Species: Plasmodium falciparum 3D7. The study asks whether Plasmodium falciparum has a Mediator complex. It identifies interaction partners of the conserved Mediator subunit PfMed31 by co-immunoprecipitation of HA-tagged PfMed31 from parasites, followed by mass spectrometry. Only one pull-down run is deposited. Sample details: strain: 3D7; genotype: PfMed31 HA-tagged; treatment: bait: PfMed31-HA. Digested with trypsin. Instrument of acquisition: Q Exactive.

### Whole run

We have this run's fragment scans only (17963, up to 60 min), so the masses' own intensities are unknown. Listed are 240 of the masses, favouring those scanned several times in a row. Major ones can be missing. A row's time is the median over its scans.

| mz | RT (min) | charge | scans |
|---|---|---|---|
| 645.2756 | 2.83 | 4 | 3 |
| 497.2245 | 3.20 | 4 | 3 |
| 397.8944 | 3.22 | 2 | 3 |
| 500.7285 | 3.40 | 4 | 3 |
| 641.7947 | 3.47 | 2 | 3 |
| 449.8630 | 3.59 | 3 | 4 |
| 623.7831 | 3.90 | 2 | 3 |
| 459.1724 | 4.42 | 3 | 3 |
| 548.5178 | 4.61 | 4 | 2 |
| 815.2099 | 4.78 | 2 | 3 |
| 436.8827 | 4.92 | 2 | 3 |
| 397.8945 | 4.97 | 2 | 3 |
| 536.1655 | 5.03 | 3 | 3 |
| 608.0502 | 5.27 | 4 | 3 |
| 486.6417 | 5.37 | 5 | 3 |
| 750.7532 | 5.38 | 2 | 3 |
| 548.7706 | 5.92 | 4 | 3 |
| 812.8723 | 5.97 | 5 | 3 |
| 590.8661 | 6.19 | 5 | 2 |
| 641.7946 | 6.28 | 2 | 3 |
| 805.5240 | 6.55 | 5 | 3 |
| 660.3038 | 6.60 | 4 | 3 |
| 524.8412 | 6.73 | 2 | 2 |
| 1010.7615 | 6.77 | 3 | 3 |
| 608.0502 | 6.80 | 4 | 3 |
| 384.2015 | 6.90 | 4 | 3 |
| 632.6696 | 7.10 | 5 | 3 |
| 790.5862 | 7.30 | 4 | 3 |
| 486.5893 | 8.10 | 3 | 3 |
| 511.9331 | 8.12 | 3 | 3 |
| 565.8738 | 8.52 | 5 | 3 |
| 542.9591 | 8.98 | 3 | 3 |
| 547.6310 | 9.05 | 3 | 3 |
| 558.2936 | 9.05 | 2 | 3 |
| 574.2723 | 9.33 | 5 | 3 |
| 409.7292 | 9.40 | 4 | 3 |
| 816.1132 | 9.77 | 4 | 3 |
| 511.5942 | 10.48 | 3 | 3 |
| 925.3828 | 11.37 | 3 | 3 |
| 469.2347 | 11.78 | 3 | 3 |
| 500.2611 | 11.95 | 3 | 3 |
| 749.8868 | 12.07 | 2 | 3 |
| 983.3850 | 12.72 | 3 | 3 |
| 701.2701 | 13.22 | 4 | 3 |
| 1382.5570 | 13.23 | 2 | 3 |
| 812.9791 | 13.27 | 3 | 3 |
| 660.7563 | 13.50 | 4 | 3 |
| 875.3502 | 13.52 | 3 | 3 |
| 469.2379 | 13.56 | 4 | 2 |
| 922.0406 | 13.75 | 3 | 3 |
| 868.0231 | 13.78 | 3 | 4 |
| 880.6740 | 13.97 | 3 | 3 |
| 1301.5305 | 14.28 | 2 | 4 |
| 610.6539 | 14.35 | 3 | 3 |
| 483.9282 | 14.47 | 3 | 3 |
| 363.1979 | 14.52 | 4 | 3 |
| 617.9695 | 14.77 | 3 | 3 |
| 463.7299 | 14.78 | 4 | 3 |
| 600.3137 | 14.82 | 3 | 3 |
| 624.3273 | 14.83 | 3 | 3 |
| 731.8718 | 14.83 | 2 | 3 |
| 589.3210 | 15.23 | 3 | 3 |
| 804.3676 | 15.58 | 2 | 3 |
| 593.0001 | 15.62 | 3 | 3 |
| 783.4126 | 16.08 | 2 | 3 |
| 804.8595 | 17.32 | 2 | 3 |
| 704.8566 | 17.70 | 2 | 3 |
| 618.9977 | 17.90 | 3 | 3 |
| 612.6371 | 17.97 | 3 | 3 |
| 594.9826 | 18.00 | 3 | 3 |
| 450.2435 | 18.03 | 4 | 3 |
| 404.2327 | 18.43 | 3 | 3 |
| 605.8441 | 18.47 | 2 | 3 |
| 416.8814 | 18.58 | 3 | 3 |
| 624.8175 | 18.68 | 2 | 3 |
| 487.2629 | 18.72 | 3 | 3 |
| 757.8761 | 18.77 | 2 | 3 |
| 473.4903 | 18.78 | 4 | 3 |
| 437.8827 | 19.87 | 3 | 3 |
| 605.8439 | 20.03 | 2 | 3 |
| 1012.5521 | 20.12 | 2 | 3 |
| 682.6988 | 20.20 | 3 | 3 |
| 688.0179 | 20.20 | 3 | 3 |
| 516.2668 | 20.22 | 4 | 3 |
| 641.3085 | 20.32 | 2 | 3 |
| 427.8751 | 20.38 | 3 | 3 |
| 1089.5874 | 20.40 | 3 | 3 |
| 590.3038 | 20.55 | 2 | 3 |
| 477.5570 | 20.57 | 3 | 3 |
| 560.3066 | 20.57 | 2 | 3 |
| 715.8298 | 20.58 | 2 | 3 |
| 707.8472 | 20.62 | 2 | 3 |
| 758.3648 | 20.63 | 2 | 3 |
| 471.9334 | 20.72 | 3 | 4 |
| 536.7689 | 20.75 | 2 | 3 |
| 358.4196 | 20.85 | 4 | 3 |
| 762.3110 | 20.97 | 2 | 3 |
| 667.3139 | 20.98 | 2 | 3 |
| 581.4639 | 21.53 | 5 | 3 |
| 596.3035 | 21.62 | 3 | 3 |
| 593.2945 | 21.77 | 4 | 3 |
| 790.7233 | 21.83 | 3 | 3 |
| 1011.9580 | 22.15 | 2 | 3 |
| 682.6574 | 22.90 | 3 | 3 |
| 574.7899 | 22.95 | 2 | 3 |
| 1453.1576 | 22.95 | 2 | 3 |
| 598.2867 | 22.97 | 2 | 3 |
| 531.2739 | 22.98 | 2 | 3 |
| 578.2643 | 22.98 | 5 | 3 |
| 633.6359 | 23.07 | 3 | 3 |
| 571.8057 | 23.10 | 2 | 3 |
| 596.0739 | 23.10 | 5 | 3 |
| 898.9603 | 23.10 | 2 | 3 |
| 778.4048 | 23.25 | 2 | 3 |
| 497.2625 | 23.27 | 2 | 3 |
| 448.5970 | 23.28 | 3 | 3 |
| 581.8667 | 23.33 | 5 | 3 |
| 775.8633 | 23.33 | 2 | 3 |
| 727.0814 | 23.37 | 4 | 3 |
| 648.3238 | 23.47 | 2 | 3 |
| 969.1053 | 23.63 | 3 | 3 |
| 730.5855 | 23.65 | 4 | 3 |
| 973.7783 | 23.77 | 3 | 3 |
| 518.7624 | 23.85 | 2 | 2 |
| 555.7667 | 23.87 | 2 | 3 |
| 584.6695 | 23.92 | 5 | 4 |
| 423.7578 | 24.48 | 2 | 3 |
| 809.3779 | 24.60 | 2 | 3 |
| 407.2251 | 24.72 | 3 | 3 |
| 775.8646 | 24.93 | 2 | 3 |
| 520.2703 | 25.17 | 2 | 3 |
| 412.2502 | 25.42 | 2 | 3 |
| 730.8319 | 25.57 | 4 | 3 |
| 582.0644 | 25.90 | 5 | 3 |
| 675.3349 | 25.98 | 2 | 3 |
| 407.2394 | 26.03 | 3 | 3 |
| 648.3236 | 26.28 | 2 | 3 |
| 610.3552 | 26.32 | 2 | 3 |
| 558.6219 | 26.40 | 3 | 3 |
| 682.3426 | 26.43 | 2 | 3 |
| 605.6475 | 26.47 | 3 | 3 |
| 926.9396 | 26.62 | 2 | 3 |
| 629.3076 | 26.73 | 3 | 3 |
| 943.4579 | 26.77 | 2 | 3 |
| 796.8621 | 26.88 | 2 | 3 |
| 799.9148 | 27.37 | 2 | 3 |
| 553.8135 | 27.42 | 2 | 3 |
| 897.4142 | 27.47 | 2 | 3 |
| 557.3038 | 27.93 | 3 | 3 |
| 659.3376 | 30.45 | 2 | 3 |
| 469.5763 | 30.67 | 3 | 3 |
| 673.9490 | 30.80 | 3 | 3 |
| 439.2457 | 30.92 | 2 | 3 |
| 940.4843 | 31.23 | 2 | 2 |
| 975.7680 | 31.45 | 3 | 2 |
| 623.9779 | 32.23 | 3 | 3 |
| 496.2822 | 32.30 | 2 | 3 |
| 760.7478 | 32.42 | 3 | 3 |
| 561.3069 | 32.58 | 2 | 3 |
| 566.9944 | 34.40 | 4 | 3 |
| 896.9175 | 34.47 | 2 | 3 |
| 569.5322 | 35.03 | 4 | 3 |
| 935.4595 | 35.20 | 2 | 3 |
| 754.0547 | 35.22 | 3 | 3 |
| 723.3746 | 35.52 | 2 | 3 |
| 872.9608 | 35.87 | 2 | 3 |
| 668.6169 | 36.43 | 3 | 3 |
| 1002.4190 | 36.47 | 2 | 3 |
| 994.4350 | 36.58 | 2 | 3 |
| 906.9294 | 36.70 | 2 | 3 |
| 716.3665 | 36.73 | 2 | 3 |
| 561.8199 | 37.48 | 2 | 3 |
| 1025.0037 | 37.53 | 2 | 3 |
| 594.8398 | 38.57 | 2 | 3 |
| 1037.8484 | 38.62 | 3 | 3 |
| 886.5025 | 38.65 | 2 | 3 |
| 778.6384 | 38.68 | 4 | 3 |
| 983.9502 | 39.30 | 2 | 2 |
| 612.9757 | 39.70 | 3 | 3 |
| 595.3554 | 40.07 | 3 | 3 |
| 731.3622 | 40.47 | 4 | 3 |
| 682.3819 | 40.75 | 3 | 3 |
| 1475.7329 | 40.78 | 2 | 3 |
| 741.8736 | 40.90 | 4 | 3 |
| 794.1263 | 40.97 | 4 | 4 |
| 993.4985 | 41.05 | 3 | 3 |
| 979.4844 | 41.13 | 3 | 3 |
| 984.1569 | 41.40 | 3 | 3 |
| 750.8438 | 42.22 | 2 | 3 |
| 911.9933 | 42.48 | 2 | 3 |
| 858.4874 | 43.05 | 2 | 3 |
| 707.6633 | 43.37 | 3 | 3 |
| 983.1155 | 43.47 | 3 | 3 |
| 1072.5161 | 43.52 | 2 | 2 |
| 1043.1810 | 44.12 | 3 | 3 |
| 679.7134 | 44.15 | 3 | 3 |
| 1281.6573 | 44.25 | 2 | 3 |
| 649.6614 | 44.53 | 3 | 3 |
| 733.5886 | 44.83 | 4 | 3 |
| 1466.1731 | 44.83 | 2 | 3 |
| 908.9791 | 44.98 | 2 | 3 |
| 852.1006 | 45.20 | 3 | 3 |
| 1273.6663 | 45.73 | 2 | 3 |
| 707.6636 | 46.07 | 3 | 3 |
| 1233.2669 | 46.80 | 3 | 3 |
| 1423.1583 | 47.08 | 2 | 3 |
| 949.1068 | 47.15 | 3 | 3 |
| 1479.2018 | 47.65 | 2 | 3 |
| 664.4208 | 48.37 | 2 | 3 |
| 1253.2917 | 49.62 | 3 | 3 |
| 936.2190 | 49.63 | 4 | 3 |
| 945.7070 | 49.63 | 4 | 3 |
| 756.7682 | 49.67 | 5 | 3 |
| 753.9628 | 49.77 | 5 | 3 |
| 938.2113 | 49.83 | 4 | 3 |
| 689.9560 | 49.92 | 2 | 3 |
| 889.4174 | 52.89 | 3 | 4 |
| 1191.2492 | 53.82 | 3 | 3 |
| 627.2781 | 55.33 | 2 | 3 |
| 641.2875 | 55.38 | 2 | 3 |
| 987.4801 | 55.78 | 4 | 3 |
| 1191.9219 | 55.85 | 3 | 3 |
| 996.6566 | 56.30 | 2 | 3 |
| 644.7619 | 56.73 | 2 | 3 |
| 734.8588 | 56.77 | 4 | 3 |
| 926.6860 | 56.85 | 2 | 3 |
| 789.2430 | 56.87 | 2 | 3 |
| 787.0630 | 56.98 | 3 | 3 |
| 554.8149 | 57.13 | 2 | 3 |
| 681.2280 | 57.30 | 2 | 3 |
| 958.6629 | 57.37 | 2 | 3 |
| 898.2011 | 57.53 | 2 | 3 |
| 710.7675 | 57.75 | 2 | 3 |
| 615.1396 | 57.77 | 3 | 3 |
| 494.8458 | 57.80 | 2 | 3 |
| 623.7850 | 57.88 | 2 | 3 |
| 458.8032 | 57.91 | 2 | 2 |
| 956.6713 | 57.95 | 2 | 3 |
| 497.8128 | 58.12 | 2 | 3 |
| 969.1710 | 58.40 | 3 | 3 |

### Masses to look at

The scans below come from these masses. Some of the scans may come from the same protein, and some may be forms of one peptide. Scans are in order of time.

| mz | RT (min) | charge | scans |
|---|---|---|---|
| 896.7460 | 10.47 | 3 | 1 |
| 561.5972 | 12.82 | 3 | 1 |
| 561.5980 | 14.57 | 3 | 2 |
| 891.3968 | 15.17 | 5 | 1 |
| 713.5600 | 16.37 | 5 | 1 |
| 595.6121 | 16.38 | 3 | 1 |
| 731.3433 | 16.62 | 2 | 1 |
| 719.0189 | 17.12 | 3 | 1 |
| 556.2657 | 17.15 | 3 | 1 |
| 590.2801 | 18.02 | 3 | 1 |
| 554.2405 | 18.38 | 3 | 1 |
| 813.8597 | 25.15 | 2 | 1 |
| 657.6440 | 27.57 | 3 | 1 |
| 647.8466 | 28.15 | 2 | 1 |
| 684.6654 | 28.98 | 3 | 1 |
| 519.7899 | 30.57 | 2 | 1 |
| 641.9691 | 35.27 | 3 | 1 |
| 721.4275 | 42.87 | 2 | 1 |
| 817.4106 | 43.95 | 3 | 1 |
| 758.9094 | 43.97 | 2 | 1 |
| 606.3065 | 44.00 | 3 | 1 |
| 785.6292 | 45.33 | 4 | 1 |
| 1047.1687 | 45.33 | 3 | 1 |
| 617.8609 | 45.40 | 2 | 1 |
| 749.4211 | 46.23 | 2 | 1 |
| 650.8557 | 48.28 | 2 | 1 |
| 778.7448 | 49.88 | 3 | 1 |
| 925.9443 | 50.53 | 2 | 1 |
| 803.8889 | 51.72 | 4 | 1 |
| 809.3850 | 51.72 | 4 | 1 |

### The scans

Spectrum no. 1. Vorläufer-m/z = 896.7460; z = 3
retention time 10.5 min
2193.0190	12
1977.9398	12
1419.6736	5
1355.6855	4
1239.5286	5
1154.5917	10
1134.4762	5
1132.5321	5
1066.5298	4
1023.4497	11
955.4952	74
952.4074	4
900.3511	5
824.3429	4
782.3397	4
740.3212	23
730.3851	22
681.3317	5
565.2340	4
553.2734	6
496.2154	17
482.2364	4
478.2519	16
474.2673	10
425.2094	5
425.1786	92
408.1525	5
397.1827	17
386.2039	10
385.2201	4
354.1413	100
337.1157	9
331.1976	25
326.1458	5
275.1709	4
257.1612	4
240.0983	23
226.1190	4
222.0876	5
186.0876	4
ID: [-17.0265]-QQNAASQANQMNHQAQPQGAQAQQK
Probability: 0.90
Peak assignments:
  186.0876 int(NA)
  222.0876 b2-H2O
  226.1190 int(QP)
  240.0983 b2
  257.1612 y2-H2O
  275.1709 y2
  326.1458 a3
  337.1157 b3-NH3
  354.1413 b3
  385.2201 y3-H2O
  386.2039 y3-NH3
  397.1827 a4
  408.1525 b4-NH3
  425.1786 b4
  474.2673 y4
  478.2519 y9^2+
  482.2364 int(PQGAQ)
  496.2154 b5
  553.2734 int(PQGAQA)
  565.2340 b6-H2O
  730.3851 y7
  782.3397 b8
  955.4952 y9
  1066.5298 y10-NH3
  1132.5321 y21^2+
  1154.5917 y11
  1977.9398 y18
  2193.0190 y20

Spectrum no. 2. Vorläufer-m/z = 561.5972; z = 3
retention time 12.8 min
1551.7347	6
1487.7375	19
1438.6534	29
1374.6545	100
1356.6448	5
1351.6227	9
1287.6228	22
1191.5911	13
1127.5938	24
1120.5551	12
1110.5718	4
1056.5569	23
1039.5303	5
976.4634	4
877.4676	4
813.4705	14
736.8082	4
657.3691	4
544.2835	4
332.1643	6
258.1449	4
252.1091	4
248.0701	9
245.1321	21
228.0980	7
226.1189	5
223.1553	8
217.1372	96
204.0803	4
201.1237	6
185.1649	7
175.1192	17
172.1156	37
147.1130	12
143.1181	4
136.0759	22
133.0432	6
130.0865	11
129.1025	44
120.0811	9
ID: MLSC[+57.0215]AGADRLQTGM[+15.9949]R
Probability: 0.99
Peak assignments:
  133.0432 Imm-C(cam)
  175.1192 y1
  217.1372 a2
  245.1321 b2
  332.1643 b3
  544.2835 y5-CH4SO
  657.3691 y6-CH4SO
  813.4705 y7-CH4SO
  877.4676 y7
  1056.5569 y10-CH4SO
  1120.5551 y10
  1127.5938 y11-CH4SO
  1191.5911 y11
  1287.6228 y12-CH4SO
  1351.6227 y12
  1374.6545 y13-CH4SO
  1438.6534 y13
  1487.7375 y14-CH4SO
  1551.7347 y14

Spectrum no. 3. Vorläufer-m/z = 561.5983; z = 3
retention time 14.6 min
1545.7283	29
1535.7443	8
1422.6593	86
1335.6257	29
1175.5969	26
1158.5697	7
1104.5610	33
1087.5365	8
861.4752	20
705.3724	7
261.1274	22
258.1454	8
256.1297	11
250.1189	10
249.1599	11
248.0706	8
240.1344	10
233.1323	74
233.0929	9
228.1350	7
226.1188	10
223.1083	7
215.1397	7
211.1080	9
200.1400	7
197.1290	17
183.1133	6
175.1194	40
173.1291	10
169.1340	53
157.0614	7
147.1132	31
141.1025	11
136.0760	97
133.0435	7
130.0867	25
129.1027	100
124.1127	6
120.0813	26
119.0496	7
ID: M[+15.9949]LSC[+57.0215]AGADRLQTGMR
Probability: 0.99
Peak assignments:
  133.0435 Imm-C(cam)
  175.1194 y1
  197.1290 b2-CH4SO
  233.1323 a2
  261.1274 b2
  705.3724 y6
  861.4752 y7
  1087.5365 y10-NH3
  1104.5610 y10
  1158.5697 y11-NH3
  1175.5969 y11
  1335.6257 y12
  1422.6593 y13
  1535.7443 y14

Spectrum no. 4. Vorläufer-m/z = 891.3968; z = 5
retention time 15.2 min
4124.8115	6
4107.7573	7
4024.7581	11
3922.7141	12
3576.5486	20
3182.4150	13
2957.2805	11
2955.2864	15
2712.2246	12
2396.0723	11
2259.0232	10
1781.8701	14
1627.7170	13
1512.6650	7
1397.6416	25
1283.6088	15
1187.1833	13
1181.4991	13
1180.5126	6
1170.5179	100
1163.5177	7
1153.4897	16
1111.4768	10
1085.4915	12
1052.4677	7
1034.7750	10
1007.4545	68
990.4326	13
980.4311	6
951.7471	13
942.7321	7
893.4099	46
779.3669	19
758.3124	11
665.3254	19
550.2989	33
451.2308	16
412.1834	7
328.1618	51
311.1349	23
ID: NNVTTSMEAHNADNNQSNIHHEHTKNDNIYNNNDVFER as its M+2 isotope
Probability: 0.75
Peak assignments:
  311.1349 b3-NH3
  328.1618 b3
  412.1834 b4-NH3
  451.2308 y3
  550.2989 y4
  665.3254 y5
  779.3669 y6
  893.4099 y7
  980.4311 b26^3+
  990.4326 y8-NH3
  1007.4545 y8
  1052.4677 y17-H2O^2+
  1153.4897 y9-NH3
  1170.5179 y9
  1181.4991 b11-H2O
  1283.6088 y10
  1397.6416 y11
  1512.6650 y12
  2259.0232 y18
  2396.0723 y19

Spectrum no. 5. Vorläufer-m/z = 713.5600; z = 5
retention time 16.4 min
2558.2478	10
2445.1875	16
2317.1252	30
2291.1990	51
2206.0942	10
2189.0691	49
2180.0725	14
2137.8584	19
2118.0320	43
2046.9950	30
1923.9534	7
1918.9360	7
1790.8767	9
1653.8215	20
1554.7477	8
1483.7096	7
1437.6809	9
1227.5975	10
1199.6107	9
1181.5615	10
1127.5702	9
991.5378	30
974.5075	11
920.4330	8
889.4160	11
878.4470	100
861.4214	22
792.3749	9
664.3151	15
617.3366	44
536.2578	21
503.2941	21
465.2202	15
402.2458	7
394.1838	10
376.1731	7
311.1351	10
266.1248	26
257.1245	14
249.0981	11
ID: HQQAAQQQAVHQQAVHQQAAQQQLNFNTNLR
Probability: 0.99
Peak assignments:
  249.0981 b2-NH3
  257.1245 int(QQ)
  266.1248 b2
  376.1731 b3-H2O
  394.1838 b3
  402.2458 y3
  465.2202 b4
  503.2941 y4
  536.2578 b5
  617.3366 y5
  664.3151 b6
  792.3749 b7
  861.4214 y7-NH3
  878.4470 y7
  920.4330 b8
  974.5075 y8-NH3
  991.5378 y8
  1227.5975 b11
  1483.7096 b13
  1554.7477 b14
  1653.8215 b15
  1790.8767 b16
  1918.9360 b17
  2046.9950 b18
  2118.0320 b19
  2189.0691 b20
  2317.1252 b21
  2445.1875 b22

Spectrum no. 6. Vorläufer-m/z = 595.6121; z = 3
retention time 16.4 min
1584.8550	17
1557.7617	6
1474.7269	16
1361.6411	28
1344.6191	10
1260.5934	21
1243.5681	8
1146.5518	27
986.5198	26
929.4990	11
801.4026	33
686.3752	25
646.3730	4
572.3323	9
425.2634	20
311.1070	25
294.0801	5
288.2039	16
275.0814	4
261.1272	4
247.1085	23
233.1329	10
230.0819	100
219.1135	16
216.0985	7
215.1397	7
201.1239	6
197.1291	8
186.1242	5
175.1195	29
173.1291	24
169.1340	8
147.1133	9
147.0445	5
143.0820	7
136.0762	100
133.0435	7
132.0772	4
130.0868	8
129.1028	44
ID: YM[+15.9949]ITNC[+57.0215]GKDNFHLR
Probability: 0.99
Peak assignments:
  133.0435 Imm-C(cam)
  136.0762 Imm-Y
  175.1195 y1
  186.1242 int(GK)
  197.1291 int(IT-H2O)
  215.1397 int(IT)
  216.0985 int(TN)
  233.1329 int(M[+15.9949]I-CO)
  247.1085 b2-CH4SO
  261.1272 int(M[+15.9949]I)
  275.0814 int(NC[+57.0215])
  288.2039 y2
  311.1070 b2
  425.2634 y3
  572.3323 y4
  686.3752 y5
  801.4026 y6
  929.4990 y7
  986.5198 y8
  1146.5518 y9
  1243.5681 y10-NH3
  1260.5934 y10
  1344.6191 y11-NH3
  1361.6411 y11
  1474.7269 y12
  1557.7617 y13-CH4SO

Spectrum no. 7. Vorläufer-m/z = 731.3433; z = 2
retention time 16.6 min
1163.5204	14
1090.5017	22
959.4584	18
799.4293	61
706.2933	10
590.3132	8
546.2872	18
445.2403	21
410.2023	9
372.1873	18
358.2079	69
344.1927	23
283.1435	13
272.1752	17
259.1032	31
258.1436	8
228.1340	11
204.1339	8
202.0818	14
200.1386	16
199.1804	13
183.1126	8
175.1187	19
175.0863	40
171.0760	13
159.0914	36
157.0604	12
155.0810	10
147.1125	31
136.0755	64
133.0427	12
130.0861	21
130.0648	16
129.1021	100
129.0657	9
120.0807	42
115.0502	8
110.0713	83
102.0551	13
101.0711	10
ID: GSNIMC[+57.0215]PGVTSPGGK
Probability: 0.99
Peak assignments:
  129.1021 y1-H2O
  130.0861 y1-NH3
  133.0427 Imm-C(cam)
  147.1125 y1
  204.1339 y2
  258.1436 int(GVT)
  259.1032 b3
  344.1927 a4
  358.2079 y4
  372.1873 b4
  445.2403 y5
  546.2872 y6
  799.4293 y9
  959.4584 y10
  1090.5017 y11

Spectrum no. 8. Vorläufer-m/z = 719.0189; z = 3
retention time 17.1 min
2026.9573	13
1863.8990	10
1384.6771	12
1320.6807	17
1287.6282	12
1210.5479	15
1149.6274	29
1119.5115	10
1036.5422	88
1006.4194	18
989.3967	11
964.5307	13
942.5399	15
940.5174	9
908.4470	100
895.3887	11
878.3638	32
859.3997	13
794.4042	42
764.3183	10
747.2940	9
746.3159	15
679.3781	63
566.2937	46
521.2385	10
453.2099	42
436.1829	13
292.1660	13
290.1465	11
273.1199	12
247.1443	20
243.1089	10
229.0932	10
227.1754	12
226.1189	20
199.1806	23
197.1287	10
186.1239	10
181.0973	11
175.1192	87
ID: KYNDENNQIKNDIIYDR
Probability: 0.99
Peak assignments:
  175.1192 y1
  199.1806 int(II-CO)
  227.1754 int(II)
  229.0932 int(NN)
  243.1089 int(NQ)
  273.1199 y2-NH3
  290.1465 y2
  292.1660 b2
  436.1829 y3-NH3
  453.2099 y3
  521.2385 b4
  566.2937 y4
  679.3781 y5
  746.3159 b6-H2O
  747.2940 b6-NH3
  764.3183 b6
  794.4042 y6
  878.3638 b7
  908.4470 y7
  989.3967 b8-NH3
  1006.4194 b8
  1036.5422 y8
  1119.5115 b9
  1149.6274 y9
  1863.8990 y15
  2026.9573 y16

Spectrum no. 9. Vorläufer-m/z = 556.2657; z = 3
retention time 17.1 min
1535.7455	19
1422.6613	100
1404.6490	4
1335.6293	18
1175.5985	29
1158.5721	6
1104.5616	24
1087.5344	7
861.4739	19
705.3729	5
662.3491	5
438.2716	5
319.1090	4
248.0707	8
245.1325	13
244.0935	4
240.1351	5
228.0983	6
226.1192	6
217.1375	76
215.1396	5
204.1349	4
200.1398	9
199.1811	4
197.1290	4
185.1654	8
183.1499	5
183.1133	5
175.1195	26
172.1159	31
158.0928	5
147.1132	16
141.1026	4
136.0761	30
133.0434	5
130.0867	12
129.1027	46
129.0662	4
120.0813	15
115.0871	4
Relative to scan 2, the neutral mass is about 15.99 Da lighter. Recurring here: scan 2's b2 and y1. Shifted by that mass: that scan's y7 to 861.4739, y10 to 1104.5616, y11 to 1175.5985, y12 to 1335.6293, y13 to 1422.6613.
ID: MLSC[+57.0215]AGADRLQTGMR
Probability: 0.99
Peak assignments:
  129.0662 int(AG)
  133.0434 Imm-C(cam)
  158.0928 y1-NH3
  175.1195 y1
  217.1375 a2
  244.0935 int(GAD)
  245.1325 b2
  248.0707 int(SC[+57.0215])
  319.1090 int(SC[+57.0215]A)
  705.3729 y6
  861.4739 y7
  1087.5344 y10-NH3
  1104.5616 y10
  1158.5721 y11-NH3
  1175.5985 y11
  1335.6293 y12
  1404.6490 y13-H2O
  1422.6613 y13
  1535.7455 y14

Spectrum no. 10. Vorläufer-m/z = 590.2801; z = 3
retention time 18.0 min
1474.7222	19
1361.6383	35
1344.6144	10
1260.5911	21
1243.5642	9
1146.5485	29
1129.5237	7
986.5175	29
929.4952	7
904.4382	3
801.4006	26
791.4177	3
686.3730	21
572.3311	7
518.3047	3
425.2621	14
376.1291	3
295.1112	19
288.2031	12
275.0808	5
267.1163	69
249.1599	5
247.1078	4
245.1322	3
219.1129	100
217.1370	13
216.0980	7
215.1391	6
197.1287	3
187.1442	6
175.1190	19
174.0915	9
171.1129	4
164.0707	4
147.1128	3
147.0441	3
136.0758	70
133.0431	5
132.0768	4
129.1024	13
Compared with scan 6, this peptide measures about 16.00 Da lighter. Shared peaks include scan 6's y5, y6, y7, y8, y9, y10, y11 and y12. Shifted by that mass: that scan's b2 to 295.1112.
ID: YMITNC[+57.0215]GKDNFHLR
Probability: 0.99
Peak assignments:
  133.0431 Imm-C(cam)
  136.0758 Imm-Y
  175.1190 y1
  187.1442 int(IT-CO)
  197.1287 int(IT-H2O)
  215.1391 int(IT)
  216.0980 int(TN)
  217.1370 int(MI-CO)
  245.1322 int(MI)
  267.1163 a2
  275.0808 int(NC[+57.0215])
  288.2031 y2
  295.1112 b2
  376.1291 int(TNC[+57.0215])
  425.2621 y3
  572.3311 y4
  686.3730 y5
  801.4006 y6
  929.4952 y7
  986.5175 y8
  1129.5237 y9-NH3
  1146.5485 y9
  1243.5642 y10-NH3
  1260.5911 y10
  1344.6144 y11-NH3
  1361.6383 y11
  1474.7222 y12

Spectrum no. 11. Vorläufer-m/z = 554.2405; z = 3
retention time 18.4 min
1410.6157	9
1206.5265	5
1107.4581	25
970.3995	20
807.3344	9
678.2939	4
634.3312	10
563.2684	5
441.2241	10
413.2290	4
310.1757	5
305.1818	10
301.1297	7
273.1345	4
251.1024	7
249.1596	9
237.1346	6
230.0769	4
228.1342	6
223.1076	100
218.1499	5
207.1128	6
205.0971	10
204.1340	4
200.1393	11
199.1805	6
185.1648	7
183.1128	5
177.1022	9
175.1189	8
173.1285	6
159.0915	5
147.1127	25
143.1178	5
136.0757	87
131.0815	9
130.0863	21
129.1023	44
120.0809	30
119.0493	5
ID: SYGFVHYEDEESAK
Probability: 0.99
Peak assignments:
  120.0809 Imm-F
  129.1023 y1-H2O
  130.0863 y1-NH3
  136.0757 Imm-Y
  147.1127 y1
  177.1022 int(GF-CO)
  200.1393 y2-H2O
  205.0971 int(GF)
  218.1499 y2
  223.1076 a2
  237.1346 int(VH)
  251.1024 b2
  273.1345 y5-H2O^2+
  301.1297 int(HY)
  305.1818 y3
  441.2241 int(GFVH)
  563.2684 y5
  678.2939 y6
  807.3344 y7
  970.3995 y8
  1107.4581 y9
  1206.5265 y10
  1410.6157 y12

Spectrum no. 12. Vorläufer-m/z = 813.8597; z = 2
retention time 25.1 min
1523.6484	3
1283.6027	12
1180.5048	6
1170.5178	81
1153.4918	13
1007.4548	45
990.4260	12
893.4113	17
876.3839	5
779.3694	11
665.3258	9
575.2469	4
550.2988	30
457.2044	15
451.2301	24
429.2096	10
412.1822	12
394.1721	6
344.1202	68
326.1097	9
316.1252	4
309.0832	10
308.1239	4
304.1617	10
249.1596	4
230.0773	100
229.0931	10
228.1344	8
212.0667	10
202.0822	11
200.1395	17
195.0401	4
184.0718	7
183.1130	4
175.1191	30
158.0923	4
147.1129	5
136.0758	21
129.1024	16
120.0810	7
ID: NDNIYNNNDVFER
Probability: 0.99
Peak assignments:
  120.0810 Imm-F
  136.0758 Imm-Y
  158.0923 y1-NH3
  175.1191 y1
  200.1395 int(NI-CO)
  202.0822 a2
  212.0667 b2-H2O
  228.1344 int(NI)
  229.0931 int(NN)
  230.0773 b2
  304.1617 y2
  316.1252 a3
  326.1097 b3-H2O
  344.1202 b3
  429.2096 a4
  451.2301 y3
  457.2044 b4
  550.2988 y4
  665.3258 y5
  779.3694 y6
  876.3839 y7-NH3
  893.4113 y7
  990.4260 y8-NH3
  1007.4548 y8
  1153.4918 y9-NH3
  1170.5178 y9
  1283.6027 y10

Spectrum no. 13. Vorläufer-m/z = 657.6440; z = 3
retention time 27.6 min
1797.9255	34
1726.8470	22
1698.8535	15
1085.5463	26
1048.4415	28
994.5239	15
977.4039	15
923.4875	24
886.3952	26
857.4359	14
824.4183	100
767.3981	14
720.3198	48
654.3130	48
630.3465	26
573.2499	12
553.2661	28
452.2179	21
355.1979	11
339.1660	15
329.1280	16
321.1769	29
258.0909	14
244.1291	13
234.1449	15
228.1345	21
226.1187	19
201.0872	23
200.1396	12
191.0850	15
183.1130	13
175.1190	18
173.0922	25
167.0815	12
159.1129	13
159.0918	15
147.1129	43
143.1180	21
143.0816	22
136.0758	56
ID: AEDKEFPC[+57.0215]AVGITTMSSK
Probability: 0.99
Peak assignments:
  147.1129 y1
  173.0922 a2
  201.0872 b2
  228.1345 int(AVG)
  234.1449 y2
  244.1291 int(DK)
  258.0909 int(PC[+57.0215])
  321.1769 y3
  329.1280 int(PC[+57.0215]A)
  452.2179 y4
  553.2661 y5
  573.2499 b5
  654.3130 y6
  720.3198 b6
  767.3981 y7
  824.4183 y8
  923.4875 y9
  977.4039 b8
  994.5239 y10
  1048.4415 b9

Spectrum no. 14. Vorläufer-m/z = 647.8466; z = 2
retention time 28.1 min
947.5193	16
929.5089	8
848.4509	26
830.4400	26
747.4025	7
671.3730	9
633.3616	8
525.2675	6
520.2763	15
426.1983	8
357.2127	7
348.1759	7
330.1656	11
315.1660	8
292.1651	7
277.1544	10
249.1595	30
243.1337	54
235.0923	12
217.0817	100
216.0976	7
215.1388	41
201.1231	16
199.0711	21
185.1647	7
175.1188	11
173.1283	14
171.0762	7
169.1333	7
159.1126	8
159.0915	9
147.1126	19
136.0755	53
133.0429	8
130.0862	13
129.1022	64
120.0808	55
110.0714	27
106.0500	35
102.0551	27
ID: IYKDINTVLES
Probability: 0.99
Peak assignments:
  102.0551 Imm-E
  106.0500 y1
  136.0755 Imm-Y
  173.1283 int(TV-CO)
  201.1231 int(TV)
  215.1388 int(LE-CO)
  216.0976 int(NT)
  217.0817 y2-H2O
  235.0923 y2
  243.1337 int(LE)
  249.1595 a2
  277.1544 b2
  292.1651 int(YK)
  315.1660 int(NTV)
  330.1656 y3-H2O
  348.1759 y3
  357.2127 int(KDI)
  520.2763 b4
  633.3616 b5
  747.4025 b6
  830.4400 b7-H2O
  848.4509 b7
  929.5089 b8-H2O
  947.5193 b8

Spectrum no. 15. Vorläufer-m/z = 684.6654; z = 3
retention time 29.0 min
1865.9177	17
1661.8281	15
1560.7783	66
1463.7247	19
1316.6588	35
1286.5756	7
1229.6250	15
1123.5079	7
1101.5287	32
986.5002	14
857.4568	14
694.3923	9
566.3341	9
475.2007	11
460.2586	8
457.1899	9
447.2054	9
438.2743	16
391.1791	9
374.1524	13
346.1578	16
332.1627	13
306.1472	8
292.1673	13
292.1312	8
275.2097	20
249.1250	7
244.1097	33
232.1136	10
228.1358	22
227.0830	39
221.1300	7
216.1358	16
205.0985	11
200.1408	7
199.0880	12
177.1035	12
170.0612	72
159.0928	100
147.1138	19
ID: WGFTPFSKDEYQQYKK
Probability: 0.99
Peak assignments:
  147.1138 y1
  159.0928 Imm-W
  177.1035 int(GF-CO)
  205.0985 int(GF)
  216.1358 int(SK)
  221.1300 int(FT-CO)
  244.1097 b2
  249.1250 int(FT)
  275.2097 y2
  292.1312 int(YQ)
  292.1673 int(YK)
  306.1472 int(GFT)
  332.1627 int(PFS)
  391.1791 b3
  438.2743 y3
  460.2586 int(PFSK)
  566.3341 y4
  694.3923 y5
  857.4568 y6
  986.5002 y7
  1101.5287 y8
  1229.6250 y9
  1316.6588 y10
  1463.7247 y11
  1560.7783 y12
  1661.8281 y13
  1865.9177 y15

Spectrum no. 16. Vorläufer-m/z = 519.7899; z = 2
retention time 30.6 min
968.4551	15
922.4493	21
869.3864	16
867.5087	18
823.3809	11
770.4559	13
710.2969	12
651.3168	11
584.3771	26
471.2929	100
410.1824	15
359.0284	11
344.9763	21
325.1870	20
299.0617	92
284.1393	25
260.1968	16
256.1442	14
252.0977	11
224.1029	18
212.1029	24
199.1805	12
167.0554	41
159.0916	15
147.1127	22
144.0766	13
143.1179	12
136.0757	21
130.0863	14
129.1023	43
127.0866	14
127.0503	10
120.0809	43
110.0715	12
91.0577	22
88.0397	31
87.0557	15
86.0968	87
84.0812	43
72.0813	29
ID: NGPWIPNLK
Probability: 0.99
Peak assignments:
  84.0812 Imm-K-NH3
  86.0968 Imm-L/I
  87.0557 a1
  129.1023 y1-H2O
  130.0863 y1-NH3
  144.0766 a2
  147.1127 y1
  159.0916 Imm-W
  252.0977 b3-NH3
  260.1968 y2
  325.1870 int(IPN)
  471.2929 y4
  584.3771 y5
  770.4559 y6
  867.5087 y7

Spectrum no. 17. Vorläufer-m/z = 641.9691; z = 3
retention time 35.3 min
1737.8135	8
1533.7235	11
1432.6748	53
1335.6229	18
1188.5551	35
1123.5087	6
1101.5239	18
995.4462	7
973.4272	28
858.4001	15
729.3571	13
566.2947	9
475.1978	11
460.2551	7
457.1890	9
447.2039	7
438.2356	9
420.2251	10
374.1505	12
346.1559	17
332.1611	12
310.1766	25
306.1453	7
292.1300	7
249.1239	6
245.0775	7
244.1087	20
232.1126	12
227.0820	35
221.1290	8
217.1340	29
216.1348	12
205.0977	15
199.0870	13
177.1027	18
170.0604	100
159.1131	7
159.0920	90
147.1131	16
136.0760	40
Against scan 15, this peptide measures about 128.09 Da lighter. Shared peaks include that scan's b2 and y1. Moved by the same mass: that scan's y3 to 310.1766 (y2 here), y4 to 438.2356 (y3 here), y5 to 566.2947 (y4 here), y6 to 729.3571 (y5 here), y7 to 858.4001 (y6 here).
ID: WGFTPFSKDEYQQYK
Probability: 0.99
Peak assignments:
  136.0760 Imm-Y
  147.1131 y1
  159.0920 Imm-W
  177.1027 int(GF-CO)
  205.0977 int(GF)
  216.1348 int(SK)
  221.1290 int(FT-CO)
  244.1087 b2
  245.0775 int(DE)
  249.1239 int(FT)
  292.1300 int(YQ)
  306.1453 int(GFT)
  310.1766 y2
  332.1611 int(PFS)
  420.2251 y3-H2O
  438.2356 y3
  460.2551 int(PFSK)
  566.2947 y4
  729.3571 y5
  858.4001 y6
  973.4272 y7
  1101.5239 y8
  1188.5551 y9
  1335.6229 y10
  1432.6748 y11
  1533.7235 y12
  1737.8135 y14

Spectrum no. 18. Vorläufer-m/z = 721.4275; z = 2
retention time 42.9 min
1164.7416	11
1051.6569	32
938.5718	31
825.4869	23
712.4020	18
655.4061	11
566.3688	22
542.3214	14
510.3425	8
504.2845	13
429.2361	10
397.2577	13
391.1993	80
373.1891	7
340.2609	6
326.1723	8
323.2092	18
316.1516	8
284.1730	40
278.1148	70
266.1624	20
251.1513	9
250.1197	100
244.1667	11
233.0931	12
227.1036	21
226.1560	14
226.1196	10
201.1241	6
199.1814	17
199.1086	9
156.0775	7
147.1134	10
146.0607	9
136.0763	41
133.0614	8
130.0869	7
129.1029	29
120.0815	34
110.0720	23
ID: NYIIILSDIIHK
Probability: 0.99
Peak assignments:
  110.0720 Imm-H
  129.1029 y1-H2O
  130.0869 y1-NH3
  136.0763 Imm-Y
  147.1134 y1
  201.1241 int(LS)
  250.1197 a2
  251.1513 int(IH)
  266.1624 y2-H2O
  278.1148 b2
  284.1730 y2
  316.1516 int(LSD)
  340.2609 int(III)
  373.1891 b3-H2O
  391.1993 b3
  397.2577 y3
  429.2361 int(ILSD)
  504.2845 b4
  510.3425 y4
  655.4061 y11-H2O^2+
  712.4020 y6
  825.4869 y7
  938.5718 y8
  1051.6569 y9
  1164.7416 y10

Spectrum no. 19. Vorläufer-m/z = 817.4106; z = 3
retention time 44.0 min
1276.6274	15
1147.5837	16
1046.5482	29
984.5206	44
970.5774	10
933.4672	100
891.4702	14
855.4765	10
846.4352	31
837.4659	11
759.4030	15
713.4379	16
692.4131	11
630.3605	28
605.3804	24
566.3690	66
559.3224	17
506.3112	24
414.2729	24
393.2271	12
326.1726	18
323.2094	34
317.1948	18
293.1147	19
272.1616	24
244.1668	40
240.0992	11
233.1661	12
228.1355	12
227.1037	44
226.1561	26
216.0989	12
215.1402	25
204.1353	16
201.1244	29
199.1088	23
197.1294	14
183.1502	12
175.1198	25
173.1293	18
ID: GVVHLVSYEYEQISSEALEAAR
Probability: 0.99
Peak assignments:
  173.1293 int(IS-CO)
  175.1198 y1
  201.1244 int(IS)
  293.1147 int(YE)
  317.1948 y3
  393.2271 b4
  506.3112 b5
  559.3224 y5
  605.3804 b6
  630.3605 y6
  692.4131 b7
  759.4030 y7
  837.4659 b8-H2O
  846.4352 y8
  855.4765 b8
  933.4672 y9
  984.5206 b9
  1046.5482 y10
  1147.5837 b10
  1276.6274 b11

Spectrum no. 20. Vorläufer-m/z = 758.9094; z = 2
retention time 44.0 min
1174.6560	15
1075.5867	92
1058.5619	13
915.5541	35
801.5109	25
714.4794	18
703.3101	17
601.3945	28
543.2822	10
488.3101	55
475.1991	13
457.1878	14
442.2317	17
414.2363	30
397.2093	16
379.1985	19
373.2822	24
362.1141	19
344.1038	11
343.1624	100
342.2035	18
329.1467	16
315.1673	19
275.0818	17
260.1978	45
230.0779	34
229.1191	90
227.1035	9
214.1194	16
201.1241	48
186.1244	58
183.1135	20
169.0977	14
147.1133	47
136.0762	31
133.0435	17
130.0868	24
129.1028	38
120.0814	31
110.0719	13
ID: LDNVC[+57.0215]NSLIDILK
Probability: 0.90
Peak assignments:
  129.1028 y1-H2O
  130.0868 y1-NH3
  133.0435 Imm-C(cam)
  147.1133 y1
  186.1244 int(NV-CO)
  201.1241 a2
  214.1194 int(NV)
  229.1191 b2
  230.0779 int(DN)
  260.1978 y2
  275.0818 int(C[+57.0215]N)
  315.1673 a3
  329.1467 int(DNV)
  342.2035 int(LID)
  343.1624 b3
  344.1038 int(C[+57.0215]NS-H2O)
  362.1141 int(C[+57.0215]NS)
  373.2822 y3
  414.2363 a4
  442.2317 b4
  475.1991 int(C[+57.0215]NSL)
  488.3101 y4
  601.3945 y5
  714.4794 y6
  801.5109 y7
  915.5541 y8
  1058.5619 y9-NH3
  1075.5867 y9
  1174.6560 y10

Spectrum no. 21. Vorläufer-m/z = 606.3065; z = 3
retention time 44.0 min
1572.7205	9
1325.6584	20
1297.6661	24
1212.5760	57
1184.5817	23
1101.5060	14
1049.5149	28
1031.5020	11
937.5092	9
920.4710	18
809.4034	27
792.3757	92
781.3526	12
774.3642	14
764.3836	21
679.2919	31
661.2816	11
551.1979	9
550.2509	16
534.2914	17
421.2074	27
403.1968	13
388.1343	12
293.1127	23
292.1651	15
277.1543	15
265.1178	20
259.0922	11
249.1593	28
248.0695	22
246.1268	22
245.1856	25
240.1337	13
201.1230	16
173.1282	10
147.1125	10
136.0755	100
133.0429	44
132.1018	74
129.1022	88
ID: KYEEEIKEYLSC[+57.0215]II
Probability: 0.99
Peak assignments:
  132.1018 y1
  133.0429 Imm-C(cam)
  136.0755 Imm-Y
  173.1282 int(LS-CO)
  201.1230 int(LS)
  245.1856 y2
  248.0695 int(SC[+57.0215])
  249.1593 int(YL-CO)
  259.0922 int(EE)
  265.1178 int(YE-CO)
  277.1543 int(YL)
  292.1651 b2
  293.1127 int(YE)
  388.1343 int(EEE)
  403.1968 b3-H2O
  421.2074 b3
  534.2914 int(IKEY)
  550.2509 b4
  551.1979 int(YEEE)
  661.2816 b5-H2O
  679.2919 b5
  764.3836 a6
  774.3642 b6-H2O
  792.3757 b6
  920.4710 b7
  1031.5020 b8-H2O
  1049.5149 b8
  1184.5817 a9
  1212.5760 b9
  1297.6661 a10
  1325.6584 b10
  1572.7205 b12

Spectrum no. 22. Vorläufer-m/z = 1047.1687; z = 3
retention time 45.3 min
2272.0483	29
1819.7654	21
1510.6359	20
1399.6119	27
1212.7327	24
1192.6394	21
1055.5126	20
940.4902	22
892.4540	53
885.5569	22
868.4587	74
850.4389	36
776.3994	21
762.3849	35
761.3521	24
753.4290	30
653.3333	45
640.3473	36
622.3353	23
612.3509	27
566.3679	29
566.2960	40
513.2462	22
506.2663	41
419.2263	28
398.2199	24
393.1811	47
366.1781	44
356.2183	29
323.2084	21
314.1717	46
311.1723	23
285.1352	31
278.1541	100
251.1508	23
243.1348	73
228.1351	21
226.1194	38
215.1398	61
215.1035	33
ID: ELLFHLDPLNKYEQDNDDSSLFLDMK
Probability: 0.99
Peak assignments:
  215.1398 a2
  228.1351 int(LN)
  243.1348 b2
  251.1508 int(HL)
  278.1541 y2
  285.1352 int(FH)
  356.2183 b3
  366.1781 int(HLD)
  393.1811 y3
  398.2199 int(LFH)
  506.2663 y4
  513.2462 int(FHLD)
  612.3509 a5
  622.3353 b5-H2O
  640.3473 b5
  653.3333 y5
  753.4290 b6
  868.4587 b7
  940.4902 y8
  1055.5126 y9
  1192.6394 b10
  1399.6119 y12
  1510.6359 y13-NH3
  1819.7654 y15
  2272.0483 y19

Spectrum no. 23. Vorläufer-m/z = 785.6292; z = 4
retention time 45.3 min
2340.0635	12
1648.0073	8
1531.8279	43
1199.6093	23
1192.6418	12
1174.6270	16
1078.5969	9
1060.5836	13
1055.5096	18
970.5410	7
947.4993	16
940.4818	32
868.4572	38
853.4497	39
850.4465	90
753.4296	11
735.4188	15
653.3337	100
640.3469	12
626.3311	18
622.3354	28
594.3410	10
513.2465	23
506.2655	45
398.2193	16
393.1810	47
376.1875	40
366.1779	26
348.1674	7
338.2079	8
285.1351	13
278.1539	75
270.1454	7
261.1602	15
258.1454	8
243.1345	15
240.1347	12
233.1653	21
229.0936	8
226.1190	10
Same neutral mass as scan 22, in a different charge state and at about the same time. Shared peaks include that scan's b7, b10, y2, y3, y4, y5, y8 and y9.
ID: ELLFHLDPLNKYEQDNDDSSLFLDMK
Probability: 0.99
Peak assignments:
  233.1653 int(LF-CO)
  243.1345 b2
  261.1602 int(LF)
  278.1539 y2
  285.1351 int(FH)
  338.2079 b3-H2O
  366.1779 int(HLD)
  376.1875 int(FLD)
  393.1810 y3
  398.2193 int(LFH)
  506.2655 y4
  513.2465 int(FHLD)
  622.3354 b5-H2O
  640.3469 b5
  653.3337 y5
  735.4188 b6-H2O
  753.4296 b6
  850.4465 b7-H2O
  853.4497 y7
  868.4572 b7
  940.4818 y8
  947.4993 b8-H2O
  1055.5096 y9
  1060.5836 b9-H2O
  1078.5969 b9
  1174.6270 b10-H2O
  1192.6418 b10

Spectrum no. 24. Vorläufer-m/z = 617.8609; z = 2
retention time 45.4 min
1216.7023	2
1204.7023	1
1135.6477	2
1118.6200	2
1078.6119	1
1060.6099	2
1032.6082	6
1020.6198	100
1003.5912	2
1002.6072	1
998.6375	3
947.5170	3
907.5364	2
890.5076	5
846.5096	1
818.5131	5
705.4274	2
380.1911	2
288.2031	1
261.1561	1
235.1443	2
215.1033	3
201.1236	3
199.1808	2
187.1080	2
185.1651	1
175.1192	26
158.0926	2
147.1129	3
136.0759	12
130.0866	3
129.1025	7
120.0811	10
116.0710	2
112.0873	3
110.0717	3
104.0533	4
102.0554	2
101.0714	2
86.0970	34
ID: no confident match

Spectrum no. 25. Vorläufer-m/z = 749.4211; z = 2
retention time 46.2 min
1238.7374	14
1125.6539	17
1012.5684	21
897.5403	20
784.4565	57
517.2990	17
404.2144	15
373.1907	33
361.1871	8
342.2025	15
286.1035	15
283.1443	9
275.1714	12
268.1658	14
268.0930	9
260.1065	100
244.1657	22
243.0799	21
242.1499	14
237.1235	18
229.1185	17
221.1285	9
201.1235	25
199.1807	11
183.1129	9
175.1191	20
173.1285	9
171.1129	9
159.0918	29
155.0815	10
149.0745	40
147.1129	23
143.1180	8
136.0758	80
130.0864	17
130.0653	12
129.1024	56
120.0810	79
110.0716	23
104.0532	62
ID: MQLLDLPGIIEGAK
Probability: 0.99
Peak assignments:
  104.0532 Imm-M
  129.1024 y1-H2O
  130.0864 y1-NH3
  143.1180 int(GI-CO)
  147.1129 y1
  155.0815 int(PG)
  171.1129 int(GI)
  201.1235 y2-NH3
  229.1185 int(LD)
  242.1499 int(QL)
  243.0799 b2-NH3
  260.1065 b2
  268.1658 int(LPG)
  275.1714 y3
  342.2025 int(LLD)
  373.1907 b3
  404.2144 y4
  517.2990 y5
  784.4565 y8
  897.5403 y9
  1012.5684 y10
  1125.6539 y11
  1238.7374 y12

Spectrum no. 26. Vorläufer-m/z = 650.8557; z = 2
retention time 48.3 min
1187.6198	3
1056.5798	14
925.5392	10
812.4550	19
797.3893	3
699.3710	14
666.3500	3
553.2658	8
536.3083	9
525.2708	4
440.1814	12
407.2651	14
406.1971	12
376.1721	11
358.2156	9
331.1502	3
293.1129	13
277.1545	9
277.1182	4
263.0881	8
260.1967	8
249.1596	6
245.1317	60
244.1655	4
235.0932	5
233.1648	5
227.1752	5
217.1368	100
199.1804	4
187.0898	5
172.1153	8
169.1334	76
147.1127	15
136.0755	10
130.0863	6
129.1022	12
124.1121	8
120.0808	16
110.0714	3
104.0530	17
ID: IMMILYEFIK
Probability: 0.99
Peak assignments:
  104.0530 Imm-M
  120.0808 Imm-F
  129.1022 y1-H2O
  130.0863 y1-NH3
  136.0755 Imm-Y
  147.1127 y1
  199.1804 int(IL-CO)
  217.1368 a2
  227.1752 int(IL)
  235.0932 int(MM-CO)
  245.1317 b2
  249.1596 int(LY-CO)
  260.1967 y2
  263.0881 int(MM)
  277.1182 int(EF)
  277.1545 int(LY)
  293.1129 int(YE)
  358.2156 int(MIL)
  376.1721 b3
  406.1971 int(LYE)
  407.2651 y3
  440.1814 int(YEF)
  536.3083 y4
  553.2658 int(LYEF)
  699.3710 y5
  812.4550 y6
  925.5392 y7
  1056.5798 y8
  1187.6198 y9

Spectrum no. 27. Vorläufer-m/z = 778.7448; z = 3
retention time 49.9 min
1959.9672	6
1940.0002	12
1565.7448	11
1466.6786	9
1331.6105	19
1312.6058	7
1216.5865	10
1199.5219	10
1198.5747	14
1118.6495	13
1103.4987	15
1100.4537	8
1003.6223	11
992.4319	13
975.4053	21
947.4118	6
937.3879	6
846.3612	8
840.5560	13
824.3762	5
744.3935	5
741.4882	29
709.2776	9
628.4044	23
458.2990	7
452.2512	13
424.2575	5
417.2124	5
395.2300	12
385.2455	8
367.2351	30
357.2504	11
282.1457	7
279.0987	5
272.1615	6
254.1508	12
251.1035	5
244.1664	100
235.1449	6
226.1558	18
ID: not identified

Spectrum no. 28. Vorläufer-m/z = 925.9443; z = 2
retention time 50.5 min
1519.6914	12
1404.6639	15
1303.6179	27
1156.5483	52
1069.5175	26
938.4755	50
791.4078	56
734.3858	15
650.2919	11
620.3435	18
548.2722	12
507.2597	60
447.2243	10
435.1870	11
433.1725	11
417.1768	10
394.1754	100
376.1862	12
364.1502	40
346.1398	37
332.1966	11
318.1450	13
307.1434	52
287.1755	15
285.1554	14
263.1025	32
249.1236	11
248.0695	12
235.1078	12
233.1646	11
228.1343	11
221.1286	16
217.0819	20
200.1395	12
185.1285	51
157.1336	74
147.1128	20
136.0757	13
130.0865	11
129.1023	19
ID: ALFDTFSMFGNILSC[+57.0215]K
Probability: 0.99
Peak assignments:
  129.1023 y1-H2O
  130.0865 y1-NH3
  147.1128 y1
  157.1336 a2
  185.1285 b2
  200.1395 int(NI-CO)
  217.0819 int(DT)
  221.1286 int(TF-CO)
  228.1343 int(NI)
  235.1078 int(FS)
  248.0695 int(SC[+57.0215])
  249.1236 int(TF)
  263.1025 int(FD)
  285.1554 int(GNI)
  307.1434 y2
  332.1966 b3
  346.1398 int(FDT-H2O)
  364.1502 int(FDT)
  376.1862 int(LFD)
  394.1754 y3
  447.2243 b4
  507.2597 y4
  548.2722 b5
  620.3435 y5
  734.3858 y6
  791.4078 y7
  938.4755 y8
  1069.5175 y9
  1156.5483 y10
  1303.6179 y11
  1404.6639 y12
  1519.6914 y13

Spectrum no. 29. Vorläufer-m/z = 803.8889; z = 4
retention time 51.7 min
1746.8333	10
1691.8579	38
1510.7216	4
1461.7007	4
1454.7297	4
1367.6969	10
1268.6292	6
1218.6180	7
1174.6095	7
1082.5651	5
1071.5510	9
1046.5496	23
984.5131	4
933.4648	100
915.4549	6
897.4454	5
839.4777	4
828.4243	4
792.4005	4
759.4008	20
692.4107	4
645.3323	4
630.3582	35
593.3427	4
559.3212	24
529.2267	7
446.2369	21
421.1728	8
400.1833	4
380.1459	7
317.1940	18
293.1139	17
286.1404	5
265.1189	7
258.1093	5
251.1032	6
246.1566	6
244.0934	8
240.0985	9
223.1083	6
Compared with scan 19, the neutral mass is about 762.32 Da heavier. The peaks in common include scan 19's y3, y5, y6, y7, y9 and y10. Moved by the same mass: that scan's b5 to 1268.6292 (b12 here), b6 to 1367.6969 (b13 here), b7 to 1454.7297 (b14 here), b9 to 1746.8333 (b16 here).
ID: ADVNEFSGVVHLVSYEYEQISSEALEAAR
Probability: 0.99
Peak assignments:
  223.1083 int(SY-CO)
  240.0985 int(EQ-H2O)
  244.0934 int(NE)
  246.1566 y2
  251.1032 int(SY)
  258.1093 int(EQ)
  265.1189 int(YE-CO)
  286.1404 b3
  293.1139 int(YE)
  317.1940 y3
  380.1459 int(SYE)
  400.1833 b4
  421.1728 int(YEQ)
  446.2369 y4
  529.2267 b5
  559.3212 y5
  630.3582 y6
  759.4008 y7
  828.4243 y8-H2O
  915.4549 y9-H2O
  933.4648 y9
  1046.5496 y10
  1174.6095 y11
  1268.6292 b12
  1367.6969 b13
  1454.7297 b14
  1510.7216 b28-H2O^2+
  1746.8333 b16

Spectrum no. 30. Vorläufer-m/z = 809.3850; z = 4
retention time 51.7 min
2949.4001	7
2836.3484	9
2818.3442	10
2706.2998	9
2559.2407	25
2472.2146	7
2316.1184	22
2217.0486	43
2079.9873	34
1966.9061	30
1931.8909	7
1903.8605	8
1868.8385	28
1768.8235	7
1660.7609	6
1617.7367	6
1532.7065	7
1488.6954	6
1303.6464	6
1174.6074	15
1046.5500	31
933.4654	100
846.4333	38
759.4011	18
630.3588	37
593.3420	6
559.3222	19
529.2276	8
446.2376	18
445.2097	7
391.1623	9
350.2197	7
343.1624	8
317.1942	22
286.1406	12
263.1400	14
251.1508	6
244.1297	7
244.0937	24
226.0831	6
Compared with scan 29, this peptide measures about 21.98 Da heavier. Shared peaks include that scan's y3, y4, y5, y6, y7, y9, y10 and y11. Moved by the same mass: scan 29's b16 to 1768.8235.
ID: ADVNEFSGVVHLVSYEYEQISSEALEAAR and a sodium ion in place of a proton (+21.982 Da), position not fixed by the fragments
Probability: 0.90
Peak assignments:
  226.0831 int(NE-H2O)
  244.0937 int(NE)
  244.1297 int(SGV)
  251.1508 int(HL)
  286.1406 b3
  317.1942 y3
  343.1624 int(VNE)
  350.2197 int(VHL)
  391.1623 int(NEF)
  446.2376 y4
  529.2276 b5
  559.3222 y5
  630.3588 y6
  759.4011 y7
  846.4333 y8
  933.4654 y9
  1046.5500 y10
  1174.6074 y11
  1303.6464 y12
  1617.7367 y14
  1768.8235 b16
  1931.8909 b17
  1966.9061 y17
  2079.9873 y18
  2217.0486 y19
  2316.1184 y20
  2472.2146 y22
  2559.2407 y23
  2706.2998 y24
  2818.3442 y25-NH3
  2949.4001 y26

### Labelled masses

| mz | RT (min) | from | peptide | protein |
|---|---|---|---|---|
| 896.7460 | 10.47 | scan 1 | [-17.0265]-QQNAASQANQMNHQAQPQGAQAQQK | Polyadenylate-binding protein (Q8I5H4) |
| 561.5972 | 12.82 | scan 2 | MLSC[+57.0215]AGADRLQTGM[+15.9949]R | 60S ribosomal protein L10, putative (Q8ILV2) |
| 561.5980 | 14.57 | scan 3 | M[+15.9949]LSC[+57.0215]AGADRLQTGMR | 60S ribosomal protein L10, putative (Q8ILV2) |
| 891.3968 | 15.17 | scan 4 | NNVTTSMEAHNADNNQSNIHHEHTKNDNIYNNNDVFER as its M+2 isotope (uncertain) | Uncharacterized protein (A0A5K1K954), if the peptide is right |
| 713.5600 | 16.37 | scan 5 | HQQAAQQQAVHQQAVHQQAAQQQLNFNTNLR | Polyadenylate-binding protein (Q8I5H4) |
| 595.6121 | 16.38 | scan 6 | YM[+15.9949]ITNC[+57.0215]GKDNFHLR | 60S ribosomal protein L10, putative (Q8ILV2) |
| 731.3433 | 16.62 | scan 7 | GSNIMC[+57.0215]PGVTSPGGK | Cell cycle regulator protein, putative (Q8I3H2) |
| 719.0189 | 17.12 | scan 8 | KYNDENNQIKNDIIYDR | Uncharacterized protein (A0A5K1K954) |
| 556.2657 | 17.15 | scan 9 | MLSC[+57.0215]AGADRLQTGMR | 60S ribosomal protein L10, putative (Q8ILV2) |
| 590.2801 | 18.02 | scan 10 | YMITNC[+57.0215]GKDNFHLR | 60S ribosomal protein L10, putative (Q8ILV2) |
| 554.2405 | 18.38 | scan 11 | SYGFVHYEDEESAK | Polyadenylate-binding protein (Q8I5H4) |
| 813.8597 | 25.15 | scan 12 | NDNIYNNNDVFER | Uncharacterized protein (A0A5K1K954) |
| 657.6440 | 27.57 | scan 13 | AEDKEFPC[+57.0215]AVGITTMSSK | Cell cycle regulator protein, putative (Q8I3H2) |
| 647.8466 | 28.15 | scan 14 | IYKDINTVLES | 60S ribosomal protein L10, putative (Q8ILV2) |
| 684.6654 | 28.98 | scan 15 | WGFTPFSKDEYQQYKK | 60S ribosomal protein L10, putative (Q8ILV2) |
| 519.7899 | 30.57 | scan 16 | NGPWIPNLK | Cell cycle regulator protein, putative (Q8I3H2) |
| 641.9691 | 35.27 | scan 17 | WGFTPFSKDEYQQYK | 60S ribosomal protein L10, putative (Q8ILV2) |
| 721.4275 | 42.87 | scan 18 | NYIIILSDIIHK | Uncharacterized protein (A0A5K1K954) |
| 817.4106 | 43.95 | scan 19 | GVVHLVSYEYEQISSEALEAAR | 60S ribosomal protein L10, putative (Q8ILV2) |
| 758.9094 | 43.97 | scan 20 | LDNVC[+57.0215]NSLIDILK | Uncharacterized protein (A0A5K1K954) |
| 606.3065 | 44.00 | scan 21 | KYEEEIKEYLSC[+57.0215]II | Uncharacterized protein (A0A5K1K954) |
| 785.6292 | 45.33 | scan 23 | ELLFHLDPLNKYEQDNDDSSLFLDMK | Uncharacterized protein (A0A5K1K954) |
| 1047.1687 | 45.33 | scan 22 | ELLFHLDPLNKYEQDNDDSSLFLDMK | Uncharacterized protein (A0A5K1K954) |
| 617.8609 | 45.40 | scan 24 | no label | - |
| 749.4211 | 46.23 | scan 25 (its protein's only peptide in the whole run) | MQLLDLPGIIEGAK | Ribosome-interacting GTPase 1, putative (A0A5K1K870) (rests on one peptide) |
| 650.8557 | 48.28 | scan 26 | IMMILYEFIK | Uncharacterized protein (A0A5K1K954) |
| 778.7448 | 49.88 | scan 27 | no label | - |
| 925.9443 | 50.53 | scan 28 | ALFDTFSMFGNILSC[+57.0215]K | Polyadenylate-binding protein (Q8I5H4) |
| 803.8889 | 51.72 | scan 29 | ADVNEFSGVVHLVSYEYEQISSEALEAAR | 60S ribosomal protein L10, putative (Q8ILV2) |
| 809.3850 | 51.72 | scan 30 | ADVNEFSGVVHLVSYEYEQISSEALEAAR + a sodium ion in place of a proton (+21.982 Da) (site open) | 60S ribosomal protein L10, putative (Q8ILV2) |

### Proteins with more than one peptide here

- Scans 1, 5, 11 and 28: 4 peptides of Polyadenylate-binding protein (PF3D7_1224300, Q8I5H4). These scans cover residues 119-134, 145-158, 593-623 and 727-751 of its 875 residues.
- Scans 2, 3, 6, 9, 10, 14, 15, 17, 19, 29 and 30: 7 peptides of 60S ribosomal protein L10, putative (PF3D7_1414300, Q8ILV2). These scans cover residues 41-69, 75-88, 102-116, 171-186 and 209-219 of its 219 residues.
- Scans 7, 13 and 16: 3 peptides of Cell cycle regulator protein, putative (PF3D7_0529500, Q8I3H2). These scans cover residues 73-81, 106-120 and 134-151 of its 179 residues.
- Scans 8, 12, 18, 20, 21, 22, 23 and 26: 7 peptides of Uncharacterized protein (PF3D7_1363600, A0A5K1K954). These scans cover residues 13-25, 29-54, 58-69, 74-83, 111-127, 153-165 and 214-227 of its 227 residues. Scan 4 may belong here too.